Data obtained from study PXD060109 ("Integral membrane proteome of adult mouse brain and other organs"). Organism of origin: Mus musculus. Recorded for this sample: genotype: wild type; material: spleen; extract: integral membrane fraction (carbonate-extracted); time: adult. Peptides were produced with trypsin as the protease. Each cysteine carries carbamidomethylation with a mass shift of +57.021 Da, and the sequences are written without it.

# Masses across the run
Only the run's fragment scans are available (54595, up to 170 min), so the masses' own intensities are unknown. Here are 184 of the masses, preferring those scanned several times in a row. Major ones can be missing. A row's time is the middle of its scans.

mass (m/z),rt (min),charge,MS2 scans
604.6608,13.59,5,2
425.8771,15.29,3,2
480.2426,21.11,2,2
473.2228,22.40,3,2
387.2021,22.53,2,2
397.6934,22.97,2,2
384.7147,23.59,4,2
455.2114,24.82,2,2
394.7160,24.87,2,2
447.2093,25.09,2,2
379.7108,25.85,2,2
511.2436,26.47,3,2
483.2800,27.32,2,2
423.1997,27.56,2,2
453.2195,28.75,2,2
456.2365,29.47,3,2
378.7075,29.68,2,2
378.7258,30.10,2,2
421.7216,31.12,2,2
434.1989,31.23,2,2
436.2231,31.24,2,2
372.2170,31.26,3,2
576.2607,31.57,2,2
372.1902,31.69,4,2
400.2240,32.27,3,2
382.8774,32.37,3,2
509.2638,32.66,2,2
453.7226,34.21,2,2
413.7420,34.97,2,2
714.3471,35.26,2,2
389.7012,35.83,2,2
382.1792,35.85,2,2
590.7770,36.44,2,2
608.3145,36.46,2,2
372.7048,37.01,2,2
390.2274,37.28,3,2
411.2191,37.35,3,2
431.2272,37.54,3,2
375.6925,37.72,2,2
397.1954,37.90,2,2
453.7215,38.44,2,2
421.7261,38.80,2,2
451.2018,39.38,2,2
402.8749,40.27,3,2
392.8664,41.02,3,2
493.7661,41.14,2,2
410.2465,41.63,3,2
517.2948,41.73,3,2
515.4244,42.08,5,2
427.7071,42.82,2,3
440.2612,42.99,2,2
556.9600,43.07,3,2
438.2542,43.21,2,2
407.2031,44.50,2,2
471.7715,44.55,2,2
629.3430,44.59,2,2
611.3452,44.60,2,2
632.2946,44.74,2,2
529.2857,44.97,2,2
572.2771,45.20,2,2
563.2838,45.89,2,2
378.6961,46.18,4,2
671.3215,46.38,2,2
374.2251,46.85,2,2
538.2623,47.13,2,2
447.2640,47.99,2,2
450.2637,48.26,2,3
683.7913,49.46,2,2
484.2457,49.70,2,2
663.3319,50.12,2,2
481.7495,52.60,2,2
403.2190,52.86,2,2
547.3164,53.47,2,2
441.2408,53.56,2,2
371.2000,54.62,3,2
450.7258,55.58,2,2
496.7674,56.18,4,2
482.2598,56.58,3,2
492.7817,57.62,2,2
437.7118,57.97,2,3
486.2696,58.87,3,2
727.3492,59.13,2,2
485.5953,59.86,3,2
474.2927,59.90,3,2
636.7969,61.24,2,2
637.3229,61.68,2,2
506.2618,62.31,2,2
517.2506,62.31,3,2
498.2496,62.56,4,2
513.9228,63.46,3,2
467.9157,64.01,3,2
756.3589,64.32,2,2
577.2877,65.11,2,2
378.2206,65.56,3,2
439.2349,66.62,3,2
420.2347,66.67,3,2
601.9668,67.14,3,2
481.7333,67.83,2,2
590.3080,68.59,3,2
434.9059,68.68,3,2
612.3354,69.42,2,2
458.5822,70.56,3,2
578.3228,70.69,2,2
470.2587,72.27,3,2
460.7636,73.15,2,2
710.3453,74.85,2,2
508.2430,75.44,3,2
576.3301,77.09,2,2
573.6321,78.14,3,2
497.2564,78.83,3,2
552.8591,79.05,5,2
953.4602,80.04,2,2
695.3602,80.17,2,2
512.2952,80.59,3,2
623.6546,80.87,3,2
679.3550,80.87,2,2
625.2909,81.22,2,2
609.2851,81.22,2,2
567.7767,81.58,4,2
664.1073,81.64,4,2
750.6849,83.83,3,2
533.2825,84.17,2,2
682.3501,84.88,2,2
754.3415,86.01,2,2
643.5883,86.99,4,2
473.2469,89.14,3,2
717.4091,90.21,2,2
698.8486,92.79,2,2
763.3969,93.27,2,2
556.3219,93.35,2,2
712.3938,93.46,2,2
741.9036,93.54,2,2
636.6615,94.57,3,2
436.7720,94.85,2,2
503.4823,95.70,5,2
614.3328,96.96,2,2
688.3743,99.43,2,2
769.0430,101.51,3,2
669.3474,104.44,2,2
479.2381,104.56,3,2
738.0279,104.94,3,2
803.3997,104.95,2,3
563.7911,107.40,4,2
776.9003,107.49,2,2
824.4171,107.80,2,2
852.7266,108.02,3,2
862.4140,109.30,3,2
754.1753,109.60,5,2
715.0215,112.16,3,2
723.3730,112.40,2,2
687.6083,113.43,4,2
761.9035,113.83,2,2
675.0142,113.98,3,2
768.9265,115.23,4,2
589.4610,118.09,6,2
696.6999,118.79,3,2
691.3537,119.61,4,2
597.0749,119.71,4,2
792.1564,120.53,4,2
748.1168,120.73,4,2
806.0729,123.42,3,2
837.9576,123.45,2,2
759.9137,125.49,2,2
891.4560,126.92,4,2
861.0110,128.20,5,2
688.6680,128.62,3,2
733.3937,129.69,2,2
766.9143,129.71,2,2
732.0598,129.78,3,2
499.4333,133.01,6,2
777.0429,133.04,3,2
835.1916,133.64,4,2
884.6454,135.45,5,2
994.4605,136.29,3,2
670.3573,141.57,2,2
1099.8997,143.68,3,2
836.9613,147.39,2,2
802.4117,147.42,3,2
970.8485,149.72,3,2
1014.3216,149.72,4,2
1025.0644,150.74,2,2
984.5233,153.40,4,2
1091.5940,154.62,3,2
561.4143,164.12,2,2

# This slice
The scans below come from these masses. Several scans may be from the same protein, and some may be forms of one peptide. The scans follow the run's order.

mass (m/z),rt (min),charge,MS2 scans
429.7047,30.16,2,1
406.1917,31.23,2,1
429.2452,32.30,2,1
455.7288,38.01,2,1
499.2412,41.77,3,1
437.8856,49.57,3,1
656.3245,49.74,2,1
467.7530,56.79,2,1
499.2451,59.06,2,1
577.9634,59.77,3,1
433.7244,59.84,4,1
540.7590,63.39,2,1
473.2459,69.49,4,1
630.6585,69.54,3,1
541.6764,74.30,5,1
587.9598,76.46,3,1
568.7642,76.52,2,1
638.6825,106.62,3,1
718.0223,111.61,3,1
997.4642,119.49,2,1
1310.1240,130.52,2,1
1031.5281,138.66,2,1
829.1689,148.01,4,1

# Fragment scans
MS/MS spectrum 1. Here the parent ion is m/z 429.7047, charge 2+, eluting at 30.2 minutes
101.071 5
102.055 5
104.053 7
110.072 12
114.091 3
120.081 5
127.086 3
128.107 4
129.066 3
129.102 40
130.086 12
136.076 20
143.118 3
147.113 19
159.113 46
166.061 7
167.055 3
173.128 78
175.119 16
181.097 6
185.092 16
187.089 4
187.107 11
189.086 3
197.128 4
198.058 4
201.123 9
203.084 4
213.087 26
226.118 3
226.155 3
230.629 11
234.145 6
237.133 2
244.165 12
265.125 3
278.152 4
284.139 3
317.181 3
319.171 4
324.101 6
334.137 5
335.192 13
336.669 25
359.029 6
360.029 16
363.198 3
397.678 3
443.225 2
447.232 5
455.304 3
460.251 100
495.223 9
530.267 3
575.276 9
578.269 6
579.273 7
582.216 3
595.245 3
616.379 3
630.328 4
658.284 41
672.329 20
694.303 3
Hits: {"SIYCTSK": "98%"}
Source protein: Complement component receptor 1-like protein (Cr2, A0A1B0GS59)
Marked peaks: y1-H2O 129.102; y1-NH3 130.086; immonium Y 136.076; y1 147.113; a2 173.128; b2 201.123; y2 234.145; y3-H2O 317.181; y3 335.192; y4 495.223; y5 658.284
Probably mixed in: SVPDPSTR, 2+, precursor 429.72. Ions: y1 175.119; b2 187.107; y3 363.198; y4 460.251; y5 575.276; y6 672.329

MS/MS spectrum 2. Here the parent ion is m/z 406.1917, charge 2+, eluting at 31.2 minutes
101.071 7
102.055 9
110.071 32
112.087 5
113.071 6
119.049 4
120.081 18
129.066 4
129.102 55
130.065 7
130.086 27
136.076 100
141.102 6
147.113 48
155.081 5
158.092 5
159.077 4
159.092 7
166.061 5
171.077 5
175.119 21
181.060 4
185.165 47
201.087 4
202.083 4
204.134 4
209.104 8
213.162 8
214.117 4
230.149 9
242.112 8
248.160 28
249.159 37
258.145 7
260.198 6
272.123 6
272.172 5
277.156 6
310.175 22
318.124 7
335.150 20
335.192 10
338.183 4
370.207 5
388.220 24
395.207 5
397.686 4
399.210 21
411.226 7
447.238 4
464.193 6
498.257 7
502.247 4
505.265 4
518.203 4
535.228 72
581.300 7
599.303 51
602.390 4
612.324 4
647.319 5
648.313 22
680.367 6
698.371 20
Hits: none found

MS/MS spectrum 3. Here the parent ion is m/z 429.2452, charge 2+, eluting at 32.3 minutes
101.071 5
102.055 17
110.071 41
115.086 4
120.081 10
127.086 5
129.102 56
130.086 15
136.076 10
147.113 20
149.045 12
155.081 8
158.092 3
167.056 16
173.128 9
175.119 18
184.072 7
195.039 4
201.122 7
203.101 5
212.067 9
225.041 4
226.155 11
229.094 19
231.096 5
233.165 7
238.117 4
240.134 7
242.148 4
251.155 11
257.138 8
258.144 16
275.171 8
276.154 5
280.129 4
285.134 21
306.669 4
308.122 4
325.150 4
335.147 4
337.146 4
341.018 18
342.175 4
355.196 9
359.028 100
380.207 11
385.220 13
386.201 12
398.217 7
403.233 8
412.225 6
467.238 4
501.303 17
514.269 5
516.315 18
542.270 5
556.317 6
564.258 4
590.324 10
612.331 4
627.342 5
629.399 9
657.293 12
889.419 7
Hits: {"NNLIQQK": "99%"}
Source protein: Muscleblind-like protein 1 (Mbnl1, Q9JKP5) (or a close relative)
Marked peaks: immonium Q 101.071; y1-H2O 129.102; y1-NH3 130.086; y1 147.113; b2-NH3 212.067; b2 229.094; y2-NH3 258.144; y2 275.171; b3-NH3 325.150; b3 342.175; y3-H2O 385.220; y3-NH3 386.201; y3 403.233; y4 516.315; y5 629.399

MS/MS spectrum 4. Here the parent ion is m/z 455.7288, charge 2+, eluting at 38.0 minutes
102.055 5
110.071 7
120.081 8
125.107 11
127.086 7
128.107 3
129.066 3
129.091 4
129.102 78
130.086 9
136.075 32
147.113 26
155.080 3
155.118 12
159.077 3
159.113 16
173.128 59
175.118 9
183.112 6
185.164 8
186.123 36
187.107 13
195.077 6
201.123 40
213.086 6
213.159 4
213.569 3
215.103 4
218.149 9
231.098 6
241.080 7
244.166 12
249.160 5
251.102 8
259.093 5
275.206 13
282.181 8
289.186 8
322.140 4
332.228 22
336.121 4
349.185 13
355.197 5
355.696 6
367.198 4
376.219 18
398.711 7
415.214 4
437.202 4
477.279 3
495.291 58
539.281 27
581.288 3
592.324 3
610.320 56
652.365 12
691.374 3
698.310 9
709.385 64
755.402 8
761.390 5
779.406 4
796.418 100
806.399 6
Hits: {"EEIYSAAK": "99%"}
Source protein: Estradiol 17-beta-dehydrogenase 11 (Hsd17b11, Q9EQ06)
Marked peaks: a1 102.055; y1-H2O 129.102; y1-NH3 130.086; immonium Y 136.075; y1 147.113; y2-NH3 201.123; y2 218.149; a2 231.098; b2-H2O 241.080; b2 259.093; y3 289.186; internal YSA 322.140; y4 376.219; y5 539.281; y6 652.365

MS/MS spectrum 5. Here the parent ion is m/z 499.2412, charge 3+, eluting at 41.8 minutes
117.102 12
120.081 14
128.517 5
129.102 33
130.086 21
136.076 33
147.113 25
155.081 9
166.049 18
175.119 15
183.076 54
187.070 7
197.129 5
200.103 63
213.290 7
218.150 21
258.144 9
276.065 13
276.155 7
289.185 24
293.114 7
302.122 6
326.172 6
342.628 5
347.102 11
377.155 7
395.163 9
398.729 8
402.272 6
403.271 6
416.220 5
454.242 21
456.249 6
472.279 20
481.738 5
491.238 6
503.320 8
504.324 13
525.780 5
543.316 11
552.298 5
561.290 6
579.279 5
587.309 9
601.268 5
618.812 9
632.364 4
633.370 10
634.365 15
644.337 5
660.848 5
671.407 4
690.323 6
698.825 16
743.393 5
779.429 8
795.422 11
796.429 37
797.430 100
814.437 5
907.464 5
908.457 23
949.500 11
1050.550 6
Hits: {"VCDATYDKAPVEK": "99%"}
Source protein: Protein tyrosine phosphatase type IVA 2 (Ptp4a2, O70274)
Marked peaks: y1-H2O 129.102; y1-NH3 130.086; immonium Y 136.076; y1 147.113; y2-H2O 258.144; y2 276.155; internal PVE 326.172; internal CDA 347.102; y4 472.279; y9++ 525.780; y5 543.316; y10-H2O++ 552.298; y10++ 561.290; y11++ 618.812; y6 671.407; y12-NH3++ 690.323; y12++ 698.825; y8 949.500; y9 1050.550
Probably mixed in: AQYETIAAK, 2+, precursor 497.76. Ions: b2 200.103; y2 218.150; y3 289.185; y4 402.272; y5 503.320; y6 632.364; y7 795.422

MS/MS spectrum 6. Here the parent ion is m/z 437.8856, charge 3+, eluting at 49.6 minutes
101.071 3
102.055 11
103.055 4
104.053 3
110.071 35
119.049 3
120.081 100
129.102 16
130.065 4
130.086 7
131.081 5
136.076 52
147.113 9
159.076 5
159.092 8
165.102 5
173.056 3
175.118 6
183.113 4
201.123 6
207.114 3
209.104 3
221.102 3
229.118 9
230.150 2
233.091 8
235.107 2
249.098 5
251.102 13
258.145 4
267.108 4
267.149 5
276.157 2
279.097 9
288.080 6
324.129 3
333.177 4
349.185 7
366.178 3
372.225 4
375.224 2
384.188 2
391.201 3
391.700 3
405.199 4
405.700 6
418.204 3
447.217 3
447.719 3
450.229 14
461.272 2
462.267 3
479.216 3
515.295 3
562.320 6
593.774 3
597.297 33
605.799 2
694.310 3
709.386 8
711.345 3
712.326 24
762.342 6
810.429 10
Hits: {"TGDDLTFTKGEK": "99%"}
Source protein: Tyrosine-protein kinase Fgr (Fgr, P14234)
Marked peaks: immonium E 102.055; immonium F 120.081; y1-H2O 129.102; y1-NH3 130.086; a2 131.081; y1 147.113; b2 159.076; y2-H2O 258.145; y2 276.157; internal GDD 288.080; y3 333.177; y4 461.272; y8++ 462.267; y5 562.320; y11++ 605.799; y6 709.386; y7 810.429
Probably mixed in: YDFTSSR, 2+, precursor 438.20. Ions: y1 175.118; b2 279.097; y3 349.185; y4 450.229; y5 597.297; y6 712.326

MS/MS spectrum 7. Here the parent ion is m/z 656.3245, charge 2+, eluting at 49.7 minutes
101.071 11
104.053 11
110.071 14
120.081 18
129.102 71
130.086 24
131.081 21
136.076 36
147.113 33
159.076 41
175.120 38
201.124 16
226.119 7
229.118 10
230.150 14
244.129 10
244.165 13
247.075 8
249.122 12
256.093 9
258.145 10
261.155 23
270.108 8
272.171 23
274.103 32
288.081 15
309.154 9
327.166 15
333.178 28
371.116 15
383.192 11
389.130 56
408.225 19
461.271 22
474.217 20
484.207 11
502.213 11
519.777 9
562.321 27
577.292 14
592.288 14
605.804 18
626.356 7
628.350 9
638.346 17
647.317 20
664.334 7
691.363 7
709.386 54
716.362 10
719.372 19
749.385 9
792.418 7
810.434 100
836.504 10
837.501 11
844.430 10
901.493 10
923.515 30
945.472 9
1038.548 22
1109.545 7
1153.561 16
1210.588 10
The same neutral mass as scan 6, in a different charge state and at about the same time. Recurring here: that scan's b2, y1, y3, y4, y5, y6, y7 and y11++.
Hits: {"TGDDLTFTKGEK": "99%"}
Source protein: Tyrosine-protein kinase Fgr (Fgr, P14234)
Marked peaks: immonium F 120.081; y1-H2O 129.102; y1-NH3 130.086; a2 131.081; y1 147.113; b2 159.076; internal DL-CO 201.124; internal DL 229.118; internal TK 230.150; internal TF 249.122; b3-H2O 256.093; y2-H2O 258.145; b3 274.103; internal GDD 288.081; y3 333.178; b4-H2O 371.116; b4 389.130; y4 461.271; a5 474.217; b5-H2O 484.207; b5 502.213; y9++ 519.777; y5 562.321; y10++ 577.292; y11++ 605.804; precursor-H2O++ 647.317; y6 709.386; y7-H2O 792.418; y7 810.434; y8 923.515; y9 1038.548; y10 1153.561; y11 1210.588

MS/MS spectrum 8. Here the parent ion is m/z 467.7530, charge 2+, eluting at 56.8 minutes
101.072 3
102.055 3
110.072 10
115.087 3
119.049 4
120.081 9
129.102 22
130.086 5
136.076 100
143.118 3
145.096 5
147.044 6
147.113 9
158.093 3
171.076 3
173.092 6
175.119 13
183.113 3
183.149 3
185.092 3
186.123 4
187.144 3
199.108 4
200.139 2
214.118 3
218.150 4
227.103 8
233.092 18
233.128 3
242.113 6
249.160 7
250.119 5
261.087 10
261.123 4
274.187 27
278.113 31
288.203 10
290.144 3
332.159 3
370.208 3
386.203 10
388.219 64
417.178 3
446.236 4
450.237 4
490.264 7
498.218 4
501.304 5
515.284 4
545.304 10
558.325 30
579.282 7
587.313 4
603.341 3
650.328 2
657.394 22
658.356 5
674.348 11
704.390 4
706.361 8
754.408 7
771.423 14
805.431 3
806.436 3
Hits: {"YIAPDSIR": "99%"}
Source protein: Nucleoside diphosphate kinase 6 (Nme6, O88425)
Marked peaks: immonium Y 136.076; y1-NH3 158.093; y1 175.119; a2 249.160; y2 288.203; y4 490.264; y5 587.313; y6 658.356; y7-NH3 754.408; y7 771.423

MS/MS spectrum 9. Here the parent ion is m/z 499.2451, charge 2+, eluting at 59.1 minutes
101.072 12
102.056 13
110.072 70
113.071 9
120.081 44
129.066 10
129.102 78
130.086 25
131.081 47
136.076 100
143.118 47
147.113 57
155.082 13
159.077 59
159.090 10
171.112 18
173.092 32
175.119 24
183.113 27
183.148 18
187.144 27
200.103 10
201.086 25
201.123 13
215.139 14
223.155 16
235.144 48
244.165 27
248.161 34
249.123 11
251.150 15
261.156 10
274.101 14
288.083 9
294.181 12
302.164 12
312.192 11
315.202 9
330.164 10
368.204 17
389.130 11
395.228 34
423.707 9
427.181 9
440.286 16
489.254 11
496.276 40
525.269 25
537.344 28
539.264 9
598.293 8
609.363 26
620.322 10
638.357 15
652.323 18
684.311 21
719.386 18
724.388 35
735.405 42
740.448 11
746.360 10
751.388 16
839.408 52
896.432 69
Relative to scan 7, this peptide measures about 314.16 Da lighter. Shared peaks include scan 7's b2, b3, b4 and y1. Shifted by that mass: that scan's y5 to 248.161 (y2 here), y6 to 395.228 (y3 here), y7 to 496.276 (y4 here), y8 to 609.363 (y5 here), y9 to 724.388 (y6 here).
Hits: {"TGDDLTFTK": "99%"}
Source protein: Tyrosine-protein kinase Fgr (Fgr, P14234)
Marked peaks: immonium F 120.081; y1-H2O 129.102; y1-NH3 130.086; a2 131.081; y1 147.113; b2 159.077; y2 248.161; b3 274.101; internal GDD 288.083; internal DLT 330.164; b4 389.130; y3 395.228; y4 496.276; y5 609.363; y6 724.388; y7 839.408; y8 896.432

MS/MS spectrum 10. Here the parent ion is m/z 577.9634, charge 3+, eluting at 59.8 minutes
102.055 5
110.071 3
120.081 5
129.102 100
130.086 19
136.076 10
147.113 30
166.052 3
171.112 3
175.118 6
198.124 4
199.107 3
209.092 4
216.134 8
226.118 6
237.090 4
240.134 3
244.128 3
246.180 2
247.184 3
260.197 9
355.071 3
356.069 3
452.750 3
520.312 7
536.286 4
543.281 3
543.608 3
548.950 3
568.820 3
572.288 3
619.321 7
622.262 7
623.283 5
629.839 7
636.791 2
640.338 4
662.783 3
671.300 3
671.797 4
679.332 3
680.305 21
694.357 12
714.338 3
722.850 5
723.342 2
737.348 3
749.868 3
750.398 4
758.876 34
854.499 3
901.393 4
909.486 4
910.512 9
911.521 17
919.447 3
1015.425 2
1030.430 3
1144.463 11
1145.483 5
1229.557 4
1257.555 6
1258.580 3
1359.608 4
Hits: {"SKEEIRDEEENIIK": "99%"}
Source protein: DnaJ homolog subfamily C member 25 (Dnajc25, A2ALW5)
Marked peaks: immonium E 102.055; y1-H2O 129.102; y1-NH3 130.086; y1 147.113; b2-H2O 198.124; b2-NH3 199.107; b2 216.134; y2 260.197; y13+++ 548.950; precursor-NH3+++ 572.288; b10++ 623.283; y10++ 629.839; b11-H2O++ 671.300; b11-NH3++ 671.797; b11++ 680.305; y11++ 694.357; y12-H2O++ 749.868; y12++ 758.876; b11 1359.608

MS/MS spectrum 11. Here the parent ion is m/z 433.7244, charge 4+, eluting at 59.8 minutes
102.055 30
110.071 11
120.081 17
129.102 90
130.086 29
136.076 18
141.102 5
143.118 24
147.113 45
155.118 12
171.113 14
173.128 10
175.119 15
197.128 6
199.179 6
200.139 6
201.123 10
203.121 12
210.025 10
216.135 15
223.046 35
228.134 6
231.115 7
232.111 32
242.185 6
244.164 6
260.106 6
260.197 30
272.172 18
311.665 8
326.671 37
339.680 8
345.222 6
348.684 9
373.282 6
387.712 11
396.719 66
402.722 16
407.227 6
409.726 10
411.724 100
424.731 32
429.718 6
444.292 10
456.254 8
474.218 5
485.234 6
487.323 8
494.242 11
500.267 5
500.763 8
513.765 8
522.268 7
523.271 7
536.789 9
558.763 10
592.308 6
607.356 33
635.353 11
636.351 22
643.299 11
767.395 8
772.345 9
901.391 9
The same neutral mass as scan 10, in a different charge state and at about the same time. Shared peaks include that scan's b2, y1 and y2.
Hits: {"SKEEIRDEEENIIK": "99%"}
Source protein: DnaJ homolog subfamily C member 25 (Dnajc25, A2ALW5)
Marked peaks: immonium E 102.055; y1-H2O 129.102; y1-NH3 130.086; y1 147.113; b2 216.135; y2-H2O 242.185; y4++ 244.164; y2 260.197; y3 373.282; b7++ 429.718; b4 474.218; b8-H2O++ 485.234; y4 487.323; b8++ 494.242; b9++ 558.763

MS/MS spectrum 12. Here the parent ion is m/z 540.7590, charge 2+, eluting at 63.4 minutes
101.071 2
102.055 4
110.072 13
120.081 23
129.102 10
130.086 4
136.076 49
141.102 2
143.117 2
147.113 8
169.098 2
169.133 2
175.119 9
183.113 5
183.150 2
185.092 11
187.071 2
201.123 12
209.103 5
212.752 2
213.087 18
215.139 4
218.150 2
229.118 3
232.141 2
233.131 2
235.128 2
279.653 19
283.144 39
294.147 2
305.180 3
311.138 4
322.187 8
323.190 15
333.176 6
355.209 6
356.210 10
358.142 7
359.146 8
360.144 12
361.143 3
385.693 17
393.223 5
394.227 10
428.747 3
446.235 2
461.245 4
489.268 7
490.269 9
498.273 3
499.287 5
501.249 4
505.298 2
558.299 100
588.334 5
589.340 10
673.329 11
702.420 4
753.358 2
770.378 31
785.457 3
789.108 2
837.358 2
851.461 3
Hits: {"YFPDPTQGR": "99%"}
Source protein: Tyrosine-protein kinase Fgr (Fgr, P14234)
Marked peaks: immonium Q 101.071; immonium F 120.081; immonium Y 136.076; y1 175.119; internal PD-CO 185.092; internal PD 213.087; y2 232.141; y5++ 279.653; a2 283.144; b2 311.138; y7++ 385.693; y4 461.245; y5 558.299; y6 673.329; y7-NH3 753.358; y7 770.378

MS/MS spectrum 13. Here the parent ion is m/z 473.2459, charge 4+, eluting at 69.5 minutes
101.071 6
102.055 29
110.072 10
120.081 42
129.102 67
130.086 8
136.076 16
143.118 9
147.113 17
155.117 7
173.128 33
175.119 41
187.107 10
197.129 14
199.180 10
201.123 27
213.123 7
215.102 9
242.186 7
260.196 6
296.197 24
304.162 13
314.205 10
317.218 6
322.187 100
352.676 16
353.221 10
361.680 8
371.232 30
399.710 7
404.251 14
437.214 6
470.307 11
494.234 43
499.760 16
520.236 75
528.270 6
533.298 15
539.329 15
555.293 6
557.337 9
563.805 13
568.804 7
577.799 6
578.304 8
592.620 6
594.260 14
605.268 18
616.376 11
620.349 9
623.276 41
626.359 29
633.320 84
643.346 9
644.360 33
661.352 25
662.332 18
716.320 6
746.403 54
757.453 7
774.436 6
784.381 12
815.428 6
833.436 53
Hits: {"KLEPASKEDVGLEGDFR": "99%"}
Source protein: Tyrosine-protein kinase Fgr (Fgr, P14234)
Marked peaks: immonium E 102.055; immonium F 120.081; y1 175.119; b2 242.186; y2 322.187; b3-H2O 353.221; b3 371.232; y3 437.214; y4 494.234; b9++ 499.760; b11-H2O++ 568.804; b11++ 577.799; b11++ M+1 578.304; y5-H2O 605.268; y5 623.276; b6 626.359
Probably mixed in: RLTVSSLQESGLK, 3+, precursor 473.27. Ions: y1 147.113; y2 260.196; y3 317.218; y4 404.251; b4 470.307; b5 557.337; y6 661.352; b7 757.453; y7 774.436

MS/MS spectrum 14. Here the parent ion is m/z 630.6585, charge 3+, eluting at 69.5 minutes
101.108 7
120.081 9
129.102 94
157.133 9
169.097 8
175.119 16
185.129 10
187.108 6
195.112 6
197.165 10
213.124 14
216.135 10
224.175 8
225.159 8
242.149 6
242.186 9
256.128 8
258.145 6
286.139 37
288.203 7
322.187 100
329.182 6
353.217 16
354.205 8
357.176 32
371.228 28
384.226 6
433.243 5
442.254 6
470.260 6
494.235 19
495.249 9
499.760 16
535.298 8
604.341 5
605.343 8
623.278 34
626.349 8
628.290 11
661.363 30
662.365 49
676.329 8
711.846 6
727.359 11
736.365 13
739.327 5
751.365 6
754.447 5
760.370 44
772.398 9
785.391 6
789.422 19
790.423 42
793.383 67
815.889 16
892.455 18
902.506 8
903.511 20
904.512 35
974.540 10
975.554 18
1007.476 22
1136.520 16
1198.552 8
The same neutral mass as scan 13, in a different charge state and at about the same time. Recurring here: scan 13's b2, b3, b6, b9++, y1, y2, y4 and y5.
Hits: {"KLEPASKEDVGLEGDFR": "99%"}
Source protein: Tyrosine-protein kinase Fgr (Fgr, P14234)
Marked peaks: a1 101.108; immonium F 120.081; internal PA 169.097; y1 175.119; internal SK 216.135; b2-H2O 224.175; b2-NH3 225.159; b2 242.186; internal PAS 256.128; internal KE 258.145; y2 322.187; b3-H2O 353.217; b3-NH3 354.205; b3 371.228; internal PASK 384.226; b8-H2O++ 433.243; y4 494.235; b9++ 499.760; y5 623.278; b6 626.349; internal PASKED 628.290; y12++ 676.329; y13++ 711.846; y6 736.365; y14-H2O++ 751.365; b7 754.447; y14++ 760.370; y7 793.383; y15-H2O++ 815.889; y8 892.455; y9 1007.476; y10 1136.520
Probably mixed in: GDIALQGGGLTTR, 2+, precursor 629.84. Ions: b3 286.139; b4 357.176; b5 470.260; y6 604.341; y7 661.363; y8 789.422; y9 902.506

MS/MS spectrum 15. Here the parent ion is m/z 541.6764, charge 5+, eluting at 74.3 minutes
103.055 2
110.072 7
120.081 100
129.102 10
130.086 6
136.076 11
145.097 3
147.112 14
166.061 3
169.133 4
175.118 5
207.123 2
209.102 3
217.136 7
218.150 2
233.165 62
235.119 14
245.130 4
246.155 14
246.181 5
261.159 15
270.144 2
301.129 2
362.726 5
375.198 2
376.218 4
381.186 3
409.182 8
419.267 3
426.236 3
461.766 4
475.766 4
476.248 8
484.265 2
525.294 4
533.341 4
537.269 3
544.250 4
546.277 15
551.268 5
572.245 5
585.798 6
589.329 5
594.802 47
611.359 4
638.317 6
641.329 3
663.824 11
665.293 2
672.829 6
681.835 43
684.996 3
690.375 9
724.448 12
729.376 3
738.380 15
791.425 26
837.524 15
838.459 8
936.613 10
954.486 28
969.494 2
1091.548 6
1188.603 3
Against scan 4, this peptide measures about 1793.90 Da heavier. Recurring here: scan 4's y1, y2 and y4.
Hits: {"KLGAQAHPFVVDCSQREEIYSAAK": "90%"}
Source protein: Estradiol 17-beta-dehydrogenase 11 (Hsd17b11, Q9EQ06)
Marked peaks: immonium H 110.072; immonium F 120.081; y1-H2O 129.102; y1-NH3 130.086; immonium Y 136.076; y3++ 145.097; y1 147.112; y2 218.150; y5++ 270.144; y4 376.218; b9++ 475.766; b10++ 525.294; y11++ 641.329; b18+++ 684.996
Probably mixed in: FLSSPHYTTLTEAR, 3+, precursor 541.61. Ions: y1 175.118; y2 246.155; b2 261.159; y3 375.198; y4 476.248; y5 589.329; y6 690.375; y7 791.425; y8 954.486; y9 1091.548; y10 1188.603

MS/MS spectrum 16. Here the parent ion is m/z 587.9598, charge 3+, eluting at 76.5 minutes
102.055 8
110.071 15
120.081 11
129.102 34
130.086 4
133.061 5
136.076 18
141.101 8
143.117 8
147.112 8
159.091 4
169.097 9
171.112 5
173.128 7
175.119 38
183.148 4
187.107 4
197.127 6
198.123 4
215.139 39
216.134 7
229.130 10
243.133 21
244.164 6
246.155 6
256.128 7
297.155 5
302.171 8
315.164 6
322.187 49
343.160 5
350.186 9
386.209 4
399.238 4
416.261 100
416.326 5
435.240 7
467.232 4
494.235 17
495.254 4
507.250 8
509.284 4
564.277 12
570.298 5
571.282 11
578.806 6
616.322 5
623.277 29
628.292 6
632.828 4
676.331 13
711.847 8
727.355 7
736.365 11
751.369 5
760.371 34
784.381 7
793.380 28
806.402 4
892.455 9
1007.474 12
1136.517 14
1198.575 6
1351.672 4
Relative to scan 14, the neutral mass is about 128.10 Da lighter. Shared peaks include that scan's y6, y7, y8, y9, y10, y12++, y13++ and y14++. Shifted by that mass: scan 14's b3 to 243.133 (b2 here).
Hits: {"LEPASKEDVGLEGDFR": "99%"}
Source protein: Tyrosine-protein kinase Fgr (Fgr, P14234)
Marked peaks: immonium E 102.055; immonium F 120.081; internal PA-CO 141.101; internal GL-CO 143.117; internal PA 169.097; internal GL 171.112; y1 175.119; internal SK-H2O 198.123; a2 215.139; internal SK 216.134; b2 243.133; internal PAS 256.128; y2 322.187; y4 494.235; y14+++ 507.250; b11++ 570.298; y5 623.277; internal PASKED 628.292; y12++ 676.331; y13++ 711.847; y6 736.365; y14-H2O++ 751.369; y14++ 760.371; y7 793.380; y8 892.455; y9 1007.474; y10 1136.517

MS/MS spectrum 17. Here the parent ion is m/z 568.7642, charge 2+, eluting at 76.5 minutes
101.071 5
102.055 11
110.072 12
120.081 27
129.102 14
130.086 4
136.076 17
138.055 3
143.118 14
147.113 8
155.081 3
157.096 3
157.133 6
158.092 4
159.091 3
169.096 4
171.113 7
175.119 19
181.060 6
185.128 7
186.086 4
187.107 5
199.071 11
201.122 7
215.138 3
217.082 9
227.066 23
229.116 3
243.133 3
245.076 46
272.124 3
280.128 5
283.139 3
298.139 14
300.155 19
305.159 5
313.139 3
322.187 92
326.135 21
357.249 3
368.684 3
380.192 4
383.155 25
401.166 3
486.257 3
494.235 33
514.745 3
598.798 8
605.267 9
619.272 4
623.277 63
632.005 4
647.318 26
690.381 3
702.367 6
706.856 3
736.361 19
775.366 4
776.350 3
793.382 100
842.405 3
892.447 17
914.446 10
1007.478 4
Compared with scan 16, this peptide measures about 625.34 Da lighter. Recurring here: scan 16's y1, y2, y4, y5, y6, y7, y8 and y9.
Hits: {"EDVGLEGDFR": "99%"}
Source protein: Tyrosine-protein kinase Fgr (Fgr, P14234)
Marked peaks: a1 102.055; immonium F 120.081; internal VG-CO 129.102; internal GL-CO 143.118; internal VG 157.096; y1-NH3 158.092; internal GL 171.113; y1 175.119; internal LE-CO 215.138; a2 217.082; b2-H2O 227.066; internal LE 243.133; b2 245.076; internal DVG 272.124; internal GLE 300.155; y2-NH3 305.159; y2 322.187; b3-H2O 326.135; y6++ 368.684; b4-H2O 383.155; b4 401.166; y4 494.235; y5-H2O 605.267; y5 623.277; y6 736.361; y7-H2O 775.366; y7-NH3 776.350; y7 793.382; y8 892.447; y9 1007.478

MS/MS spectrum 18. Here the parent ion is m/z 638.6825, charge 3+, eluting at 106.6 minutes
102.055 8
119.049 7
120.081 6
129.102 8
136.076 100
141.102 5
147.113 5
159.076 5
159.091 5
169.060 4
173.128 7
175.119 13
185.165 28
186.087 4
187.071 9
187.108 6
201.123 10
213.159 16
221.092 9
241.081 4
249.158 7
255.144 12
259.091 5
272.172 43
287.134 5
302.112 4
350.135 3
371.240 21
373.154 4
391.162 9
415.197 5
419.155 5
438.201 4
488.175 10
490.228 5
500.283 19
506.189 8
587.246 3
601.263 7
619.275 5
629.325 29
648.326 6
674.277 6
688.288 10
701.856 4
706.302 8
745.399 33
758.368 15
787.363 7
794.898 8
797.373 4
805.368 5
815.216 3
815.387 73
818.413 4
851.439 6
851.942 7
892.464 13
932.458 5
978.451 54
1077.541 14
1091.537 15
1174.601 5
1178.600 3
Hits: {"LVLWDINKNGIEETAAK": "99%"}
Source protein: Estradiol 17-beta-dehydrogenase 11 (Hsd17b11, Q9EQ06)
Marked peaks: immonium E 102.055; y1-H2O 129.102; y1 147.113; immonium W 159.091; a2 185.165; y4-NH3++ 187.108; y2-NH3 201.123; b2 213.159; y6 648.326; y13++ 701.856; y14++ 794.898; y8 818.413; y15++ 851.439; y15++ M+1 851.942; y16-NH3++ 892.464; y9 932.458; y11 1174.601
Probably mixed in: EGSYSISVLYGEEEVPR, 3+, precursor 638.64. Ions: y1 175.119; b2 187.071; y2 272.172; y3 371.240; y4 500.283; y5 629.325; y6 758.368; y7 815.387; y8 978.451; y9 1091.537

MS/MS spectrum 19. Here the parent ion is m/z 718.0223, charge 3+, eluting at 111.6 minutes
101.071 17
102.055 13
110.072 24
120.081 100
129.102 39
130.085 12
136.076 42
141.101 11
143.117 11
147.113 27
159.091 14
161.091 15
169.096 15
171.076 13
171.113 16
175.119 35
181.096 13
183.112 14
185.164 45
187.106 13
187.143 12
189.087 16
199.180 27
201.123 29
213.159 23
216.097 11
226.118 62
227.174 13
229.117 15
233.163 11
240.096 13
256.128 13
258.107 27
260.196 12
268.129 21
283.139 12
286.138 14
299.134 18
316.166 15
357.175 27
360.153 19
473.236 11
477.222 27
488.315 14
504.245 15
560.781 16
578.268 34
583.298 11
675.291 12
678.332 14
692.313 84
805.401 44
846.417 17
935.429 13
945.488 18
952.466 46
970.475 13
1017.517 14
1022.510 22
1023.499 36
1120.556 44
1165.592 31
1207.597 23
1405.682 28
Hits: {"TSSVFPQPTSPAFLNTGNMR": "99%"}
Source protein: Tyrosine-protein kinase Fgr (Fgr, P14234)
Marked peaks: immonium Q 101.071; immonium F 120.081; internal PA-CO 141.101; a2 161.091; internal PA 169.096; b2-H2O 171.076; y1 175.119; internal SV 187.106; b2 189.087; internal NT 216.097; internal PQ 226.118; internal SPA 256.128; b3-H2O 258.107; internal PTS-H2O 268.129; internal PTS 286.138; internal PAF 316.166; b4-H2O 357.175; y4 477.222; b5-H2O 504.245; y10++ 560.781; y5 578.268; y6-NH3 675.291; y6 692.313; y7 805.401; y8-NH3 935.429; y8 952.466; y9 1023.499; y10 1120.556; y11 1207.597; y13 1405.682

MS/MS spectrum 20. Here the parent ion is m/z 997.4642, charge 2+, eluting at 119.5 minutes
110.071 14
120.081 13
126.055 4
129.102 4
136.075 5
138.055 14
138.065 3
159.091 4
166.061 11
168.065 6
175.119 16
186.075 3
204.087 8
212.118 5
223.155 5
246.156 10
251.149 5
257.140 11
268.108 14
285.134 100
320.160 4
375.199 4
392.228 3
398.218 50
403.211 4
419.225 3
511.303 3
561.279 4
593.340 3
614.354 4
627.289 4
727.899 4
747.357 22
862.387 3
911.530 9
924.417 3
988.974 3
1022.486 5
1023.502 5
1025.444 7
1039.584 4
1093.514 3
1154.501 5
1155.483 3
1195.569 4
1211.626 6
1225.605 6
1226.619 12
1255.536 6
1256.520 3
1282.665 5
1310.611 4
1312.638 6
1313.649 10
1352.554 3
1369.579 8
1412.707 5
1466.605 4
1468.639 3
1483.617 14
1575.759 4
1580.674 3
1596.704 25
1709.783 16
Hits: {"FHILNNTEYDWWEAR": "99%"}
Source protein: Tyrosine-protein kinase Fgr (Fgr, P14234)
Marked peaks: immonium H 110.071; immonium F 120.081; immonium Y 136.075; immonium W 159.091; y1 175.119; internal HI-CO 223.155; y2 246.156; internal HI 251.149; a2 257.140; b2 285.134; y3 375.199; b3 398.218; b4 511.303; y4 561.279; y5 747.357; y6 862.387; y7 1025.444; y8 1154.501; y9 1255.536; y10-NH3 1352.554; y10 1369.579; y11-NH3 1466.605; y11 1483.617; y12 1596.704; y13 1709.783

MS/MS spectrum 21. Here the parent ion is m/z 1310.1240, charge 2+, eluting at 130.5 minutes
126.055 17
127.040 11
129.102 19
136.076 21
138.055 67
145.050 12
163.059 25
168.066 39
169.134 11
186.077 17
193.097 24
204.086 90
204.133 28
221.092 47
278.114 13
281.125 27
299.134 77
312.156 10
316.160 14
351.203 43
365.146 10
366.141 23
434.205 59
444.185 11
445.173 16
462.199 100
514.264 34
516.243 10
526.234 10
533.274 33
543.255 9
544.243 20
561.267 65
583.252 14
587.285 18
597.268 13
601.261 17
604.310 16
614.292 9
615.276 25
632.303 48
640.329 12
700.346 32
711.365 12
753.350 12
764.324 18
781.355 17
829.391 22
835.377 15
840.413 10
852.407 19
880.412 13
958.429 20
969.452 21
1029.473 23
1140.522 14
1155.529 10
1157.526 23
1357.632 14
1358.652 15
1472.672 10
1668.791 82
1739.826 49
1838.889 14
Hits: {"GYVPSNYVAPVDSIQAEEWYFGK": "99%"}
Source protein: Tyrosine-protein kinase Fgr (Fgr, P14234)
Marked peaks: y1-H2O 129.102; immonium Y 136.076; a2 193.097; y2 204.133; b2 221.092; internal PSN-H2O 281.125; internal PSN 299.134; internal PVD 312.156; y3 351.203; internal SNY 365.146; internal EEW 445.173; internal PSNY 462.199; y4 514.264; internal PSNYV 561.267; b6-NH3 601.261; internal PSNYVA 632.303; internal PVDSIQ 640.329; y5 700.346; b7-NH3 764.324; b7 781.355; y6 829.391; b8 880.412; y7 958.429; y8 1029.473; y9 1157.526; y11 1357.632; y12 1472.672; y14 1668.791; y15 1739.826; y16 1838.889

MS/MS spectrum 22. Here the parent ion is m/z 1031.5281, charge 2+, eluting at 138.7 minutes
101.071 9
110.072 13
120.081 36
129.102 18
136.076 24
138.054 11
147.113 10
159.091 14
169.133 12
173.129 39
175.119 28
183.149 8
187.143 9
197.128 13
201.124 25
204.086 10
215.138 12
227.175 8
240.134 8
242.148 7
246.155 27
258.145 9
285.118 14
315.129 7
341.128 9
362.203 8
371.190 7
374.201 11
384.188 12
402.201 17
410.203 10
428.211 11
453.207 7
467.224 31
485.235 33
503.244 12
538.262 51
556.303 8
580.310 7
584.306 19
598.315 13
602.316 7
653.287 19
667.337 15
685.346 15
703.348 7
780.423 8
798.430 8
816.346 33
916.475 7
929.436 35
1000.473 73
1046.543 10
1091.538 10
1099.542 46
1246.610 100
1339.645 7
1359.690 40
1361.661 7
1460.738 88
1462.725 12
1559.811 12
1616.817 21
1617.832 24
Hits: {"SISGTGVTIFVALYDYEAR": "98%"}
Source protein: Tyrosine-protein kinase Fgr (Fgr, P14234)
Marked peaks: immonium F 120.081; immonium Y 136.076; a2 173.129; y1 175.119; internal TI-CO 187.143; internal TI-H2O 197.128; b2 201.124; internal TI 215.138; internal ISG-H2O 240.134; y2 246.155; internal ISG 258.145; b5-H2O 428.211; b6-H2O 485.235; b6 503.244; y4 538.262; b7-H2O 584.306; b7 602.316; y5 653.287; b8-H2O 685.346; b9-H2O 798.430; y6 816.346; y7 929.436; y8 1000.473; y9 1099.542; y10 1246.610; y11 1359.690; y12 1460.738; y13 1559.811; y14 1616.817; y14 M+1 1617.832

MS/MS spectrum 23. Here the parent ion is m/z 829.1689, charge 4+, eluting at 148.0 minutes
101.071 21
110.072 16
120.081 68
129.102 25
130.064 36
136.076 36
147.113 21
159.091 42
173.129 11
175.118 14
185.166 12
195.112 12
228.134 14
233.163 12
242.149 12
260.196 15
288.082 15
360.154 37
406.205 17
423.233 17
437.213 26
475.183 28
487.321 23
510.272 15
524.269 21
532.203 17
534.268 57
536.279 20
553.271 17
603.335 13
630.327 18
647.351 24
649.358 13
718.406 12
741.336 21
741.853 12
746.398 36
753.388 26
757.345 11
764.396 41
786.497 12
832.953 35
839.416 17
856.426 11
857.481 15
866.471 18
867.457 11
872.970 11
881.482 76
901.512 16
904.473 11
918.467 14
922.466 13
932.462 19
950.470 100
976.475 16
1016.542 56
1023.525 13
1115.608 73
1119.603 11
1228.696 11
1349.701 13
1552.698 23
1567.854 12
Hits: {"EGIHVLDWPFDDGAPPPNQIVDDWLNLLK": "99%"}
Source protein: Protein tyrosine phosphatase type IVA 2 (Ptp4a2, O70274)
Marked peaks: immonium Q 101.071; immonium H 110.072; immonium F 120.081; y1-H2O 129.102; y1 147.113; immonium W 159.091; internal PP 195.112; internal LN 228.134; internal QI 242.149; y2 260.196; internal DDG 288.082; internal PFD 360.154; internal PPPN 406.205; b4 437.213; internal PFDD 475.183; y4 487.321; b9++ 524.269; internal PFDDG 532.203; internal PPPNQ 534.268; b5 536.279; internal PPPNQI 647.351; b6 649.358; b13++ 741.336; b7 764.396; y6 786.497; y14++ 832.953; y15-NH3++ 872.970; y15++ 881.482; y7 901.512; b8-H2O 932.462; b8 950.470; y8 1016.542; y9 1115.608; y10 1228.696; b14 1552.698; y13 1567.854

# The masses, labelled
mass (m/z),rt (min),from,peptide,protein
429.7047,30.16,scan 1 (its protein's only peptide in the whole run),SIYCTSK,Cr2 (rests on one peptide)
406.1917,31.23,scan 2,no label,-
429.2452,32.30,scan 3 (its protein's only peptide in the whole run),NNLIQQK,Mbnl1 (or a close relative) (rests on one peptide)
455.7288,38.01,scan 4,EEIYSAAK,Hsd17b11
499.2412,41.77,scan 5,VCDATYDKAPVEK,Ptp4a2
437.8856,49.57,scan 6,TGDDLTFTKGEK,Fgr
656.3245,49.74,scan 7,TGDDLTFTKGEK,Fgr
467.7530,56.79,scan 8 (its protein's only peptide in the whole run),YIAPDSIR,Nme6 (rests on one peptide)
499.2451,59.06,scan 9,TGDDLTFTK,Fgr
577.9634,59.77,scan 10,SKEEIRDEEENIIK,Dnajc25
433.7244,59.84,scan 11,SKEEIRDEEENIIK,Dnajc25
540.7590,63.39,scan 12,YFPDPTQGR,Fgr
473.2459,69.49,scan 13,KLEPASKEDVGLEGDFR,Fgr
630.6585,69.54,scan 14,KLEPASKEDVGLEGDFR,Fgr
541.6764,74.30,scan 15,KLGAQAHPFVVDCSQREEIYSAAK,Hsd17b11
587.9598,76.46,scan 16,LEPASKEDVGLEGDFR,Fgr
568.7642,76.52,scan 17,EDVGLEGDFR,Fgr
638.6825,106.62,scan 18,LVLWDINKNGIEETAAK,Hsd17b11
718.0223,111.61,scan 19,TSSVFPQPTSPAFLNTGNMR,Fgr
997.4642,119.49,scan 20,FHILNNTEYDWWEAR,Fgr
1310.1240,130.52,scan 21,GYVPSNYVAPVDSIQAEEWYFGK,Fgr
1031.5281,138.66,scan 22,SISGTGVTIFVALYDYEAR,Fgr
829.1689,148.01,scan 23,EGIHVLDWPFDDGAPPPNQIVDDWLNLLK,Ptp4a2

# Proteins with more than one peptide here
- Scans 4, 15 and 18: 3 peptides of Estradiol 17-beta-dehydrogenase 11 (Hsd17b11, Q9EQ06). These scans cover residues 63-79 and 82-105 of its 298 residues.
- Scans 5 and 23: 2 peptides of Protein tyrosine phosphatase type IVA 2 (Ptp4a2, O70274). These scans cover residues 45-86 of its 167 residues.
- Scans 6, 7, 9, 12, 13, 14, 16, 17, 19, 20, 21 and 22: 10 peptides of Tyrosine-protein kinase Fgr (Fgr, P14234). These scans cover residues 8-24, 32-106 and 114-136 of its 517 residues.